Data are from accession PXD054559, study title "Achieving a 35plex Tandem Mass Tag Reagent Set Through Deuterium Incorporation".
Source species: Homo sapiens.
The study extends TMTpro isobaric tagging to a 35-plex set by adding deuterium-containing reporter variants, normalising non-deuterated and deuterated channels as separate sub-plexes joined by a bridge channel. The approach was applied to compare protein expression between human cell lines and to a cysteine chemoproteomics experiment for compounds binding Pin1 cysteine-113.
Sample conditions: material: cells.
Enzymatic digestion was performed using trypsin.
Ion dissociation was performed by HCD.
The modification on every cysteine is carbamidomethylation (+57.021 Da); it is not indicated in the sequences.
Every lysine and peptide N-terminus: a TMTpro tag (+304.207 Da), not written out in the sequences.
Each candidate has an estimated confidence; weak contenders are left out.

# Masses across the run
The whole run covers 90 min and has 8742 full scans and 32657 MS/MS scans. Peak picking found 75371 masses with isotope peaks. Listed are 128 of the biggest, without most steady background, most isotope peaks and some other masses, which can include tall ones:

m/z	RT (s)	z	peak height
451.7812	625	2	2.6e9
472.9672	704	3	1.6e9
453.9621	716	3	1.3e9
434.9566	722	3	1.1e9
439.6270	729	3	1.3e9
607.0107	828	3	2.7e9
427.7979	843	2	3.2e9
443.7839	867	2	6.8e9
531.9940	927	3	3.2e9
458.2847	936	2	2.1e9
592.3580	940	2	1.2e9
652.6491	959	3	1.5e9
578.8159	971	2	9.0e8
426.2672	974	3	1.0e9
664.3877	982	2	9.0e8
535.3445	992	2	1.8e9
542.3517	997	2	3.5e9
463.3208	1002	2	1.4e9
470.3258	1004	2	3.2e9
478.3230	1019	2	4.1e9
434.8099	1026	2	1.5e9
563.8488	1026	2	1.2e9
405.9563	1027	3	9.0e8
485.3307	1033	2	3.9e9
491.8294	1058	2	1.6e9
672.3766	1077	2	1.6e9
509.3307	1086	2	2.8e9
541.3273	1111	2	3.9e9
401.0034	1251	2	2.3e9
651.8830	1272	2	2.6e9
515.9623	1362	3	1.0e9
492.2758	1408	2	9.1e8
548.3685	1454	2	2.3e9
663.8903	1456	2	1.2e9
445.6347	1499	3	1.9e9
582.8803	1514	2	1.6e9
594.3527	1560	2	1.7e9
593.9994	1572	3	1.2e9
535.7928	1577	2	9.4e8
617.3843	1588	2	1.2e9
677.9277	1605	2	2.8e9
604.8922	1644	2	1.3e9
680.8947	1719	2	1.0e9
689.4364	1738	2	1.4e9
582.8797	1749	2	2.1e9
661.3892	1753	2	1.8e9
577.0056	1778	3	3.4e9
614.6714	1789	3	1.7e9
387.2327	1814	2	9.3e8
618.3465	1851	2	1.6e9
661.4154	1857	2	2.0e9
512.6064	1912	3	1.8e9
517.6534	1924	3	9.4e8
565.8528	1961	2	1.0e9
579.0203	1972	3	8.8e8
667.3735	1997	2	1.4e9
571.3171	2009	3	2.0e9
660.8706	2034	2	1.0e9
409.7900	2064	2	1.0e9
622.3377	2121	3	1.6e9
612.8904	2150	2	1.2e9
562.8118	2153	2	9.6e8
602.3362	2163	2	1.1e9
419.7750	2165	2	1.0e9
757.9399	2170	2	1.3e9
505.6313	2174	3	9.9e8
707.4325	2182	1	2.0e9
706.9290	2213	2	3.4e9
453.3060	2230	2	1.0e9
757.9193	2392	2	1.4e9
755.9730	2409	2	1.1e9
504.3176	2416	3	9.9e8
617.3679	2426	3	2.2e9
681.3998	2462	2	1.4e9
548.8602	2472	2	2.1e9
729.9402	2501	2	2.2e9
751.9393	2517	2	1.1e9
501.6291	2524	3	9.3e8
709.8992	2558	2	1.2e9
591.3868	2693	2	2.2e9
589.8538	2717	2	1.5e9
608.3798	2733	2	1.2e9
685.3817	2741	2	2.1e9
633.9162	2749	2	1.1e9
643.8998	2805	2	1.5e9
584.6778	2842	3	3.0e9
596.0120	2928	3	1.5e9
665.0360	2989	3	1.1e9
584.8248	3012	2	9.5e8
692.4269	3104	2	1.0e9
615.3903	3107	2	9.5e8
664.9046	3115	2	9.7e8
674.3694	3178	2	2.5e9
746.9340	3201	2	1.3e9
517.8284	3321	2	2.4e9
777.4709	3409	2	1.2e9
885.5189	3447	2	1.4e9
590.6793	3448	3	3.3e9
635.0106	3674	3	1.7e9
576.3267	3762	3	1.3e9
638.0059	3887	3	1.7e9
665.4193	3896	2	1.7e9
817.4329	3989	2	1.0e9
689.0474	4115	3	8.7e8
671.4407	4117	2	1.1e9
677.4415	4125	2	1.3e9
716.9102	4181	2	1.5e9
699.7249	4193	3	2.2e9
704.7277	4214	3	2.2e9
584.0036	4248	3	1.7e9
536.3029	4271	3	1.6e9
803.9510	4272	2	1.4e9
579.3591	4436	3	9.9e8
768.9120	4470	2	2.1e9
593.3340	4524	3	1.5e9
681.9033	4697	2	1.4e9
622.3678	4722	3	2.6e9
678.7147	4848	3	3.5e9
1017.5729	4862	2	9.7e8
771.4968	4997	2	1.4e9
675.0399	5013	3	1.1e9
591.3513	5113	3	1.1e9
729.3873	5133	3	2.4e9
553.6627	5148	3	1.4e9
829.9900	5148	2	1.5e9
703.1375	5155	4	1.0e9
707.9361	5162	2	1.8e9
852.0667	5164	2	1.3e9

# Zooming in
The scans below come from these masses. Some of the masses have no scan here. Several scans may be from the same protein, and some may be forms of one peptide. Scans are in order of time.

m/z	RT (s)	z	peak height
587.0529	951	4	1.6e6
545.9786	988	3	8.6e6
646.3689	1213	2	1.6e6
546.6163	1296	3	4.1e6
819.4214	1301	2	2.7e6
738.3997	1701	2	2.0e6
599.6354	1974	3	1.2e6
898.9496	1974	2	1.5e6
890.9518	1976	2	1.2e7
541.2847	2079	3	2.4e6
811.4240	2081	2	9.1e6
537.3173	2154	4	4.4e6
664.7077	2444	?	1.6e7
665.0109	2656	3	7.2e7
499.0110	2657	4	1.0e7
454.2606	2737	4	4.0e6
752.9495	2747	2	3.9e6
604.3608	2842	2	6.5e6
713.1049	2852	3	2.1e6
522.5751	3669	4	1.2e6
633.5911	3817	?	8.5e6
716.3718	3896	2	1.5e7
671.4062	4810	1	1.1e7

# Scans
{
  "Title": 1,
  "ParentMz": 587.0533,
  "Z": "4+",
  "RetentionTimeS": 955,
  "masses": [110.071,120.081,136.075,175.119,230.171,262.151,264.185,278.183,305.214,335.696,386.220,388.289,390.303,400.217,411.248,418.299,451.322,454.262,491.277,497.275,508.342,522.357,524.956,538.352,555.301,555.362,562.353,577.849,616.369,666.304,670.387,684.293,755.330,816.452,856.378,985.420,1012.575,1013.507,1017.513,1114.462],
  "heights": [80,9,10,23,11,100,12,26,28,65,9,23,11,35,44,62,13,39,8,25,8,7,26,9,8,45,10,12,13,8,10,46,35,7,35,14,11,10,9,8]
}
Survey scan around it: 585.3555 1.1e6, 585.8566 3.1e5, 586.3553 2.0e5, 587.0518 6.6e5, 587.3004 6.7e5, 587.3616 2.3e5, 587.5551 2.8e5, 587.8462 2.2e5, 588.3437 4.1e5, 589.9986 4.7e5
Peak identities: 110.071 Imm-H | 136.075 Imm-Y | 175.119 y1 | 262.151 y2 | 278.183 b2(2+) | 305.214 whole tag | 335.696 b3(2+) | 390.303 a1 | 400.217 b4(2+) | 411.248 b5(3+) | 418.299 b1 | 454.262 b6(3+) | 497.275 b7(3+) | 555.362 b2 | 562.353 internal-EK | 616.369 b5(2+) | 670.387 b3 | 684.293 y6 | 755.330 y7 | 856.378 y8 | 985.420 y9 | 1114.462 y10
Proposed peptide: LHDEKEETAGSYDSR (almost certain)
From: Protein diaphanous homolog 1 (DIAPH1, O60610)

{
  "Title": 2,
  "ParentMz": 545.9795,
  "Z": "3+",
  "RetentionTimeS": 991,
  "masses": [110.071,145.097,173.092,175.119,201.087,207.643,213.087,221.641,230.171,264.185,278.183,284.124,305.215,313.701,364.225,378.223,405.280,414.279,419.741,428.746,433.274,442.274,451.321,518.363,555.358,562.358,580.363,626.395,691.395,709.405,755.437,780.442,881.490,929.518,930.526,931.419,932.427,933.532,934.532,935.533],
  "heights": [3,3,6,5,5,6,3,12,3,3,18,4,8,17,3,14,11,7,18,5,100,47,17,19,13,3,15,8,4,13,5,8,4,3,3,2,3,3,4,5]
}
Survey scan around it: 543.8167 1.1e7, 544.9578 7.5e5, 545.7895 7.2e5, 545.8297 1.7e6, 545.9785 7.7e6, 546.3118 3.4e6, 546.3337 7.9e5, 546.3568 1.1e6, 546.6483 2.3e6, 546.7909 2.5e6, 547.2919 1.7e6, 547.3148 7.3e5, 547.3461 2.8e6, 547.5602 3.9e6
Peak identities: 110.071 Imm-H | 145.097 internal-TA-CO | 173.092 internal-TA | 201.087 internal-AE | 221.641 b1(2+) | 278.183 b2(2+) | 305.215 whole tag | 313.701 b3(2+) | 378.223 b4(2+) | 414.279 a1 | 419.741 b5-H2O(2+) | 428.746 b5(2+) | 442.274 b1 | 451.321 y1 | 555.358 b2 | 562.358 y2-H2O | 580.363 y2 | 626.395 b3 | 691.395 y3-H2O | 709.405 y3 | 755.437 b4 | 780.442 y4 | 881.490 y5
Proposed peptide: HLAETAEEK (almost certain)
From: Neuron navigator 1 (NAV1, Q8NEY1)

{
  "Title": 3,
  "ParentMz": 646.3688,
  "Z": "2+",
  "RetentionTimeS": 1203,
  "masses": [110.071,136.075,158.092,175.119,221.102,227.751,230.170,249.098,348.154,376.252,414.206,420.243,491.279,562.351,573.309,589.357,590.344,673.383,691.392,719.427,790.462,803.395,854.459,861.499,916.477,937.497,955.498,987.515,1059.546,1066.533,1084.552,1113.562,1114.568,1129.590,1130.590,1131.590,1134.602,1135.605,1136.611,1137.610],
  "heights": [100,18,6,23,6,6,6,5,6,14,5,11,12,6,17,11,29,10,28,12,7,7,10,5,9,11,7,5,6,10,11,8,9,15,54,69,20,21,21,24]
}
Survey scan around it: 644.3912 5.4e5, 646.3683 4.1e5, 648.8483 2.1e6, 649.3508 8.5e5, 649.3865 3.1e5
Peak identities: 158.092 y1-NH3 | 175.119 y1 | 376.252 b1 | 414.206 y4-NH3 | 573.309 y6 | 719.427 b4 | 790.462 b5 | 803.395 y8 | 861.499 b6 | 916.477 y9
Proposed peptide: AITEAANAAR (almost certain)
From: PWWP domain-containing protein 2B (PWWP2B, Q6NUJ5)

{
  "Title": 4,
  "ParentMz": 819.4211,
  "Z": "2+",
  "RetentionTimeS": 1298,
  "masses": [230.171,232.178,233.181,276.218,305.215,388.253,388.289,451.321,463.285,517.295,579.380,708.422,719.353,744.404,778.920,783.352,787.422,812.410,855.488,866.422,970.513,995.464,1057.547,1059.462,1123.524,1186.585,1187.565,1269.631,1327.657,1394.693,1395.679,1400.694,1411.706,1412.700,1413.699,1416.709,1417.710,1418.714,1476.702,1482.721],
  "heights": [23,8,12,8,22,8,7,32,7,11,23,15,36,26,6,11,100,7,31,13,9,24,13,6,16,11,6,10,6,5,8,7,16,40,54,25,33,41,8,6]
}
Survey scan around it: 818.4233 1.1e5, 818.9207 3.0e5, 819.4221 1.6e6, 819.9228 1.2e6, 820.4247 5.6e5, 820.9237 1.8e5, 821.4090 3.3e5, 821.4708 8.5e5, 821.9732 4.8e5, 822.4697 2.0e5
Peak identities: 305.215 whole tag | 451.321 y1 | 517.295 b2-CH4SO | 579.380 y2 | 708.422 y3 | 719.353 b4-CH4SO | 783.352 b4 | 787.422 precursor-CH4SO(2+) | 855.488 y4 | 866.422 b5-CH4SO | 970.513 y5 | 995.464 b6-CH4SO | 1057.547 y6 | 1059.462 b6 | 1123.524 b7-CH4SO | 1186.585 y7
Proposed peptide: M[+15.9949]ESDFEQK (almost certain)
From: Protein diaphanous homolog 1 (DIAPH1, O60610)

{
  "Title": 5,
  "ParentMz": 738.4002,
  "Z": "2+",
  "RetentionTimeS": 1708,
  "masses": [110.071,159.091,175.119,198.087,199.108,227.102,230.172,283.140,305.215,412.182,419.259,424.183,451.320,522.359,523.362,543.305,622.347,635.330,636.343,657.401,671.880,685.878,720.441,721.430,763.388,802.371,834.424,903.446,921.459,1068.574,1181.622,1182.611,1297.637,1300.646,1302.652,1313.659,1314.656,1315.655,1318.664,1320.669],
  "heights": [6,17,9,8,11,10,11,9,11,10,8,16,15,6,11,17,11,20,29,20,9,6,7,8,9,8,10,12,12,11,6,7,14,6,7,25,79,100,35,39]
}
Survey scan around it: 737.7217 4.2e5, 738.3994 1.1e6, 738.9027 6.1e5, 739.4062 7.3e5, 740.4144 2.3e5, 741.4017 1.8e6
Peak identities: 159.091 Imm-W | 305.215 whole tag | 419.259 b2 | 543.305 b8(2+) | 636.343 b9(2+) | 657.401 b4-NH3 | 685.878 b10(2+) | 802.371 y7 | 1068.574 b8-NH3
Proposed peptide: GGVRPGQEWVS (highly likely)
From: Isoform 2 of Uncharacterized protein KIAA2013 (KIAA2013, Q8IYS2-2)

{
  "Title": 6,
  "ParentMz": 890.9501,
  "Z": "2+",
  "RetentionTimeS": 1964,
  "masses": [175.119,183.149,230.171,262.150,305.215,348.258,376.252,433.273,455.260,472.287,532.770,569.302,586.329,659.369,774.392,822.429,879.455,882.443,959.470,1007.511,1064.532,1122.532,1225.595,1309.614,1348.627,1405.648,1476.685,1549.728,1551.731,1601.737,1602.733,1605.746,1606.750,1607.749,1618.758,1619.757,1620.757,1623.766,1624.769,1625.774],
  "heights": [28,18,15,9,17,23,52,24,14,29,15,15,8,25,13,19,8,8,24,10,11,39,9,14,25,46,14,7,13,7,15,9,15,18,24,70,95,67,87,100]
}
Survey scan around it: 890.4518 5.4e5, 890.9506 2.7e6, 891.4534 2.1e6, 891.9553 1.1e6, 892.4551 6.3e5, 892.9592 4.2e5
Peak identities: 175.119 y1 | 262.150 y2 | 305.215 whole tag | 348.258 a1 | 376.252 b1 | 433.273 b2 | 455.260 y4-NH3 | 472.287 y4 | 569.302 y5-NH3 | 586.329 y5 | 659.369 b4 | 774.392 y7 | 822.429 b5 | 879.455 b6 | 882.443 precursor-NH3(2+) | 959.470 y9 | 1007.511 b7 | 1064.532 b8 | 1122.532 y10 | 1309.614 b10 | 1348.627 y12 | 1405.648 y13
Proposed peptide: AGPEYGQGMNPISR (almost certain)
From: Double-stranded RNA-binding protein Staufen homolog 2 (STAU2, Q9NUL3)

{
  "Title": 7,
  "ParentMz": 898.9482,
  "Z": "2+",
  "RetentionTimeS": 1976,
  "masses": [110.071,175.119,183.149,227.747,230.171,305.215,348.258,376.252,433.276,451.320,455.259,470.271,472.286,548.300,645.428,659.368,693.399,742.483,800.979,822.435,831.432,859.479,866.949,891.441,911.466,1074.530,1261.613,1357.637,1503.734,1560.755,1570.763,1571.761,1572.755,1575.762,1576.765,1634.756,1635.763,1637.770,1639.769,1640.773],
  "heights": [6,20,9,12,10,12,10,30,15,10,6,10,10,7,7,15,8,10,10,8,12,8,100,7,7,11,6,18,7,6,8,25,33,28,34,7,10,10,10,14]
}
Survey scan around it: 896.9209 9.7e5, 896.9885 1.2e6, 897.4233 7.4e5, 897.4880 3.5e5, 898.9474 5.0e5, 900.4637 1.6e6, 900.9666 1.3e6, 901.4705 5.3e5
Against scan 6, the neutral mass is about 16.00 Da heavier. Recurring here: scan 6's b1, b2, b4, b5, y1 and y4.
Peak identities: 175.119 y1 | 305.215 whole tag | 348.258 a1 | 376.252 b1 | 433.276 b2 | 455.259 y4-NH3 | 472.286 y4 | 659.368 b4 | 822.435 b5 | 866.949 precursor-CH4SO(2+) | 911.466 y9-CH4SO | 1074.530 y10-CH4SO | 1261.613 b10-CH4SO
Proposed peptide: AGPEYGQGM[+15.9949]NPISR (highly likely)
From: Double-stranded RNA-binding protein Staufen homolog 2 (STAU2, Q9NUL3)

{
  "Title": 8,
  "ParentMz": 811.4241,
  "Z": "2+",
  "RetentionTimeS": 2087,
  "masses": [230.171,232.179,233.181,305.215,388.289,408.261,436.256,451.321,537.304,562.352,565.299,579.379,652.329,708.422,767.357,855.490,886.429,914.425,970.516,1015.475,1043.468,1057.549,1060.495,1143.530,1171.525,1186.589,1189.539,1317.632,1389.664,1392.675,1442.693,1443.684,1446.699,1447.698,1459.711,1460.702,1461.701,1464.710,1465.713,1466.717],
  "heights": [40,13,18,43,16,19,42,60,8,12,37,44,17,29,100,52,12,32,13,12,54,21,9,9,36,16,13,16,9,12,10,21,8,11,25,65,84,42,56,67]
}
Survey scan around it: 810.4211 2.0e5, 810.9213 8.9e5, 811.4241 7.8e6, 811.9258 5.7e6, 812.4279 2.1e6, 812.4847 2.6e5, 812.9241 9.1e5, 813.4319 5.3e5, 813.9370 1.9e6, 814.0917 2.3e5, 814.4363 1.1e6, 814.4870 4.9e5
Against scan 4, the neutral mass is about 15.99 Da lighter. Shared peaks include scan 4's y1, y2, y3, y4, y5, y6 and y7. Shifted by that mass: scan 4's b4 to 767.357, b6 to 1043.468.
Peak identities: 305.215 whole tag | 408.261 a1 | 436.256 b1 | 451.321 y1 | 537.304 a2 | 562.352 y2-NH3 | 565.299 b2 | 579.379 y2 | 652.329 b3 | 708.422 y3 | 767.357 b4 | 855.490 y4 | 886.429 a5 | 914.425 b5 | 970.516 y5 | 1015.475 a6 | 1043.468 b6 | 1057.549 y6 | 1143.530 a7 | 1171.525 b7 | 1186.589 y7
Proposed peptide: MESDFEQK (almost certain)
From: Protein diaphanous homolog 1 (DIAPH1, O60610)

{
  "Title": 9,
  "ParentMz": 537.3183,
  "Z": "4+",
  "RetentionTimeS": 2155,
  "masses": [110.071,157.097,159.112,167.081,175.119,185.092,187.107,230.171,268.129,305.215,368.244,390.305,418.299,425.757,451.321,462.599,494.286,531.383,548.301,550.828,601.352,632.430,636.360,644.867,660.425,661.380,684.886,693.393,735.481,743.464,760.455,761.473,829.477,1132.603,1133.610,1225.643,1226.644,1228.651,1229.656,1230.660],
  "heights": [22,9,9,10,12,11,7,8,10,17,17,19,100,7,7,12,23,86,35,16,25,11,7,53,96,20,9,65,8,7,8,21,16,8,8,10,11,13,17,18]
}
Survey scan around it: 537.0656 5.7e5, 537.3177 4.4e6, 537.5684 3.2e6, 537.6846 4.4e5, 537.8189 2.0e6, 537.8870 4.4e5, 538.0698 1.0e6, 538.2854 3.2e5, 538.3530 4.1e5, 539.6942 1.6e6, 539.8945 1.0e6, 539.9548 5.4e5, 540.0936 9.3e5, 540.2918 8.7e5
Peak identities: 110.071 Imm-H | 157.097 internal-PS-CO | 167.081 internal-PS-H2O | 175.119 y1 | 185.092 internal-PS | 305.215 whole tag | 368.244 y3(2+) | 390.305 a1 | 418.299 b1 | 425.757 y4(2+) | 462.599 y9(3+) | 494.286 y5(2+) | 531.383 b2 | 550.828 y6(2+) | 601.352 y7(2+) | 632.430 a3 | 636.360 y8-NH3(2+) | 644.867 y8(2+) | 660.425 b3 | 684.886 y9-NH3(2+) | 693.393 y9(2+) | 735.481 y3 | 743.464 b4-H2O | 761.473 b4
Proposed peptide: LLETPSTLHDQKR (almost certain)
From: Exocyst complex component 2 (EXOC2, Q96KP1)

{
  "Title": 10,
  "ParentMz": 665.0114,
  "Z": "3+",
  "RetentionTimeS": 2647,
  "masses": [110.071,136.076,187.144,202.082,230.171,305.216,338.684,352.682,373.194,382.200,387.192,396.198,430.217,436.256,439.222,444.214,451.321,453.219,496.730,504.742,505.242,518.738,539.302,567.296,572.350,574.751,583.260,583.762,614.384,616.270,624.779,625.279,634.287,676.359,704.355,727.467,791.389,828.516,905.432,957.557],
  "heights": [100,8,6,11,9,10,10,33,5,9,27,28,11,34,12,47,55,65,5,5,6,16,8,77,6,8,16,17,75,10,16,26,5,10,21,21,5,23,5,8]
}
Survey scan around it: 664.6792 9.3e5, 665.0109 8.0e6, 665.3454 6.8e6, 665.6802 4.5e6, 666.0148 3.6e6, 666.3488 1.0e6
Peak identities: 110.071 Imm-H | 136.076 Imm-Y | 202.082 internal-SN | 305.216 whole tag | 352.682 b3(2+) | 387.192 b4-H2O(2+) | 396.198 b4(2+) | 436.256 b1 | 444.214 b5-H2O(2+) | 451.321 y1 | 453.219 b5(2+) | 518.738 b6(2+) | 539.302 a2 | 567.296 b2 | 574.751 b7-NH3(2+) | 583.260 b7(2+) | 583.762 b7(2+)+i | 614.384 y2 | 624.779 b8-H2O(2+) | 676.359 a3 | 704.355 b3 | 727.467 y3 | 791.389 b4 | 828.516 y4 | 905.432 b5 | 957.557 y5
Proposed peptide: MMHSNMETLYK (almost certain)
From: Protein diaphanous homolog 1 (DIAPH1, O60610)

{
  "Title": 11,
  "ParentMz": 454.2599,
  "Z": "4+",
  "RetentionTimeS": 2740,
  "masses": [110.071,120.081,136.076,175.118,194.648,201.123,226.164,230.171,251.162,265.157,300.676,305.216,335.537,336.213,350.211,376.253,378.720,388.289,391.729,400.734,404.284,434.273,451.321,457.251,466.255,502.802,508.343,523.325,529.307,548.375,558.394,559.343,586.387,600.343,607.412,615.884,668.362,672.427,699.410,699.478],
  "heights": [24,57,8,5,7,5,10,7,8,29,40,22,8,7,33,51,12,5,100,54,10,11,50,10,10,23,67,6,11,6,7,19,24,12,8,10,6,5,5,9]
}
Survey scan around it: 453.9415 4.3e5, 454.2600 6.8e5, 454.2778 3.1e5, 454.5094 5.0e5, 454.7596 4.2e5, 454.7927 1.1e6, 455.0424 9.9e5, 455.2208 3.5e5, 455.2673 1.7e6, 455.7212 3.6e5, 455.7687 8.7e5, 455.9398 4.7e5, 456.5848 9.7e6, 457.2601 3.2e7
Peak identities: 110.071 Imm-H | 120.081 Imm-F | 201.123 internal-VT | 226.164 y1(2+) | 265.157 b2(2+) | 300.676 b3(2+) | 305.216 whole tag | 350.211 b4(2+) | 391.729 b5-H2O(2+) | 400.734 b5(2+) | 451.321 y1 | 457.251 b6-H2O(2+) | 466.255 b6(2+) | 508.343 y2 | 529.307 b2 | 600.343 b3 | 607.412 y3 | 699.410 b4
Proposed peptide: SHAVTMFEVGK (almost certain)
From: Protein FAM91A1 (FAM91A1, Q658Y4)

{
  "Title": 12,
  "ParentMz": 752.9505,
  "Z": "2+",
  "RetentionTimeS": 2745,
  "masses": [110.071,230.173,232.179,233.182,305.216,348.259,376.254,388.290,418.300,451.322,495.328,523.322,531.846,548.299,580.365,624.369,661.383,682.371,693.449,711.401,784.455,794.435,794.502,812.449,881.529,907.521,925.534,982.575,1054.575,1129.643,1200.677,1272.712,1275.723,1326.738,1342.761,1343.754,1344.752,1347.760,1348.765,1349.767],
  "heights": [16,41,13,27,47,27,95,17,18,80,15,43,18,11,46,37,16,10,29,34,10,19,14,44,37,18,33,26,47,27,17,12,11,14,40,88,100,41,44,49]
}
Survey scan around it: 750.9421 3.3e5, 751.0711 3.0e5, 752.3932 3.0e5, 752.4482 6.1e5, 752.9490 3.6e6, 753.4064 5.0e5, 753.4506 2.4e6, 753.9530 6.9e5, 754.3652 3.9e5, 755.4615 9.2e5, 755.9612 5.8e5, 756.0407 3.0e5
Peak identities: 305.216 whole tag | 348.259 a1 | 376.254 b1 | 451.322 y1 | 495.328 a2 | 523.322 b2 | 580.365 y2 | 624.369 b3 | 693.449 y3 | 711.401 b4 | 784.455 a5 | 794.435 b5-H2O | 794.502 y4 | 812.449 b5 | 881.529 y5 | 907.521 b6-H2O | 925.534 b6 | 982.575 y6 | 1054.575 b7 | 1129.643 y7
Proposed peptide: AFTSTLEK (almost certain)
From: Isoform 2 of Uncharacterized protein KIAA2013 (KIAA2013, Q8IYS2-2) (or a close relative)

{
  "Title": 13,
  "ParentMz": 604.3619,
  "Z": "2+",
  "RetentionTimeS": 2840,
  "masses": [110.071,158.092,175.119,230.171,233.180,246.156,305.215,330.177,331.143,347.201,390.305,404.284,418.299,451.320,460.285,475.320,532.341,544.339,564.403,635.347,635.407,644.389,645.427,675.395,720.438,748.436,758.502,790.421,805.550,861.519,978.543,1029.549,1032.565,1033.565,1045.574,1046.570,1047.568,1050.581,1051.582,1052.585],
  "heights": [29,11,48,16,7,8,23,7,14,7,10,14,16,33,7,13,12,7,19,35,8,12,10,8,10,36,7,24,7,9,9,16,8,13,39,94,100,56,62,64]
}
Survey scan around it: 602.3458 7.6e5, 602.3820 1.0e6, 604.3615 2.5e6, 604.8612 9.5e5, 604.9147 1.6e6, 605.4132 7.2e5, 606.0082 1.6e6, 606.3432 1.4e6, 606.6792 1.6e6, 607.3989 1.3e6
Peak identities: 158.092 y1-NH3 | 175.119 y1 | 246.156 y2 | 305.215 whole tag | 330.177 y3-NH3 | 331.143 internal-GCI | 347.201 y3 | 390.305 a1 | 418.299 b1 | 460.285 y4 | 475.320 b2 | 635.347 b3 | 720.438 a4 | 748.436 b4 | 790.421 y7 | 861.519 b5
Proposed peptide: IGCIITAR (almost certain)
From: Aminoacyl tRNA synthase complex-interacting multifunctional protein 1 (AIMP1, Q12904)

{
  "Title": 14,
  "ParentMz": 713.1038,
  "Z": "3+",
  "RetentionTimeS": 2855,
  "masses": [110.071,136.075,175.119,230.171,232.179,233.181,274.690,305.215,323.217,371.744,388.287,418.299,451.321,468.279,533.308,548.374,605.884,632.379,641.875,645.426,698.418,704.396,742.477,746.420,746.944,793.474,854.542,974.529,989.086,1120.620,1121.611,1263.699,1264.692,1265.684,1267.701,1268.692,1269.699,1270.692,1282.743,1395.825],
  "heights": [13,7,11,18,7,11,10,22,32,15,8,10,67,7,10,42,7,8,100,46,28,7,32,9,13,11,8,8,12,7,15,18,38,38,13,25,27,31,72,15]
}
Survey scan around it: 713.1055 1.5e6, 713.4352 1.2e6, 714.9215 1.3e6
Peak identities: 274.690 y2(2+) | 305.215 whole tag | 323.217 y3(2+) | 371.744 y4(2+) | 418.299 b1 | 451.321 y1 | 548.374 y2 | 641.875 b10(2+) | 645.426 y3 | 698.418 b11(2+) | 742.477 y4 | 746.944 b12(2+) | 854.542 b5-NH3 | 1282.743 b10 | 1395.825 b11
Proposed peptide: LTRPVPAGADLPPPK (highly likely)
From: PWWP domain-containing protein 2B (PWWP2B, Q6NUJ5)

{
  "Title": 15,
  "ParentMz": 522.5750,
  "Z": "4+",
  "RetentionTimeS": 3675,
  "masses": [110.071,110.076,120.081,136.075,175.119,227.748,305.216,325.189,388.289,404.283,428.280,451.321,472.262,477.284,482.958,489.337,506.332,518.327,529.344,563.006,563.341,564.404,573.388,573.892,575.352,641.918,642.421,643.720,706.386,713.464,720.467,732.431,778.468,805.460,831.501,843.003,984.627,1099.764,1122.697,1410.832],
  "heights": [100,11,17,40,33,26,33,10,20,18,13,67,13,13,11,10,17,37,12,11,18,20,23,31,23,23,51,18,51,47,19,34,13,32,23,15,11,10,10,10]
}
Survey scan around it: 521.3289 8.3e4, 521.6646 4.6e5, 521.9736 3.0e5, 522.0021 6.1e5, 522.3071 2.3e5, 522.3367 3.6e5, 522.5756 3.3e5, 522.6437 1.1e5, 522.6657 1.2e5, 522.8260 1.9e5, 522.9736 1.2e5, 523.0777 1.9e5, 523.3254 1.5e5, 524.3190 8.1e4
Peak identities: 110.071 Imm-H | 175.119 y1 | 305.216 whole tag | 404.283 b1 | 428.280 y8(3+) | 518.327 b2 | 529.344 y4 | 563.006 b10(3+) | 563.341 b10(3+)+i | 573.388 y7(2+) | 573.892 y7(2+)+i | 641.918 y8(2+) | 642.421 y5 | 706.386 b4 | 713.464 y6 | 805.460 b5
Proposed peptide: VNMGVHKALQILR (almost certain)
From: Protein FAM91A1 (FAM91A1, Q658Y4)

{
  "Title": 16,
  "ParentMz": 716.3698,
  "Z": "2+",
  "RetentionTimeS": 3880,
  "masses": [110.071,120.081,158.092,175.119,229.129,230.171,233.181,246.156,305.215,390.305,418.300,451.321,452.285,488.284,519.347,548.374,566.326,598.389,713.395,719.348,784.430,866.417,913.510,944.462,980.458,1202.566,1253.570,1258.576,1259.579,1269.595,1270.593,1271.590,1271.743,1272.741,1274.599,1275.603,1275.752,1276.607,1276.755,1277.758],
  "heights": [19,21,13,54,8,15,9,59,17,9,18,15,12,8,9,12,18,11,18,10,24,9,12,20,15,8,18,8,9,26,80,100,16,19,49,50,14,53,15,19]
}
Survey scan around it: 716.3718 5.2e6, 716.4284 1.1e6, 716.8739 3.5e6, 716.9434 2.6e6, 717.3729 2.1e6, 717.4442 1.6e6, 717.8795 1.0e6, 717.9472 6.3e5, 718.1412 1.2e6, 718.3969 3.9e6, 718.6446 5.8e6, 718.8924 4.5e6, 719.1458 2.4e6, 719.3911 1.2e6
Peak identities: 120.081 Imm-F | 158.092 y1-NH3 | 175.119 y1 | 229.129 y2-NH3 | 246.156 y2 | 305.215 whole tag | 452.285 b1 | 488.284 y4 | 566.326 b2 | 713.395 b3 | 719.348 y6 | 784.430 b4 | 866.417 y7 | 944.462 b5 | 980.458 y8
Proposed peptide: FNFACLEAR (almost certain)
From: Malonyl-CoA-acyl carrier protein transacylase, mitochondrial (MCAT, Q8IVS2)

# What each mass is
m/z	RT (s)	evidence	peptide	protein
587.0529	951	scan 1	LHDEKEETAGSYDSR	DIAPH1
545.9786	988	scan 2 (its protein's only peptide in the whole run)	HLAETAEEK	NAV1 (rests on one peptide)
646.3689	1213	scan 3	AITEAANAAR	PWWP2B
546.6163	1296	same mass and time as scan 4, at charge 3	M[+15.9949]ESDFEQK	DIAPH1
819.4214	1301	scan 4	M[+15.9949]ESDFEQK	DIAPH1
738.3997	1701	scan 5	GGVRPGQEWVS	Isoform 2 of Uncharacterized protein KIAA2013 (Q8IYS2-2)
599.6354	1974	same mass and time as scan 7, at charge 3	AGPEYGQGM[+15.9949]NPISR	STAU2
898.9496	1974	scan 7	AGPEYGQGM[+15.9949]NPISR	STAU2
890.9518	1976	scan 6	AGPEYGQGMNPISR	STAU2
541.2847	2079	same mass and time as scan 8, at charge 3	MESDFEQK	DIAPH1
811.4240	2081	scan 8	MESDFEQK	DIAPH1
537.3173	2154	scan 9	LLETPSTLHDQKR	EXOC2
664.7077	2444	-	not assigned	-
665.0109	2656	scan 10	MMHSNMETLYK	DIAPH1
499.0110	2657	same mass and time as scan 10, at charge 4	MMHSNMETLYK	DIAPH1
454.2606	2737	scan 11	SHAVTMFEVGK	FAM91A1
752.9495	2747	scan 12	AFTSTLEK	Isoform 2 of Uncharacterized protein KIAA2013 (Q8IYS2-2) (or a close relative)
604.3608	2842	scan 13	IGCIITAR	AIMP1
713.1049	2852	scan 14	LTRPVPAGADLPPPK	PWWP2B
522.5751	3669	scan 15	VNMGVHKALQILR	FAM91A1
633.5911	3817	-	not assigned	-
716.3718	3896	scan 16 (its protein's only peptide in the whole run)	FNFACLEAR	MCAT (rests on one peptide)
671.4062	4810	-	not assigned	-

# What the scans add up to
- Scans 1, 4, 8 and 10: 3 peptides of Protein diaphanous homolog 1 (DIAPH1, O60610). These scans cover residues 198-212, 505-512 and 1106-1116 of its 1272 residues.
- Scans 3 and 14: 2 peptides of PWWP domain-containing protein 2B (PWWP2B, Q6NUJ5). These scans cover residues 318-332 and 566-575 of its 590 residues.
- Scans 5 and 12: 2 peptides of Isoform 2 of Uncharacterized protein KIAA2013 (KIAA2013, Q8IYS2-2). These scans cover residues 231-238 and 657-667 of its 667 residues. 1 of the peptides could also come from a close relative.
- Scans 11 and 15: 2 peptides of Protein FAM91A1 (FAM91A1, Q658Y4). These scans cover residues 401-411 and 632-644 of its 838 residues.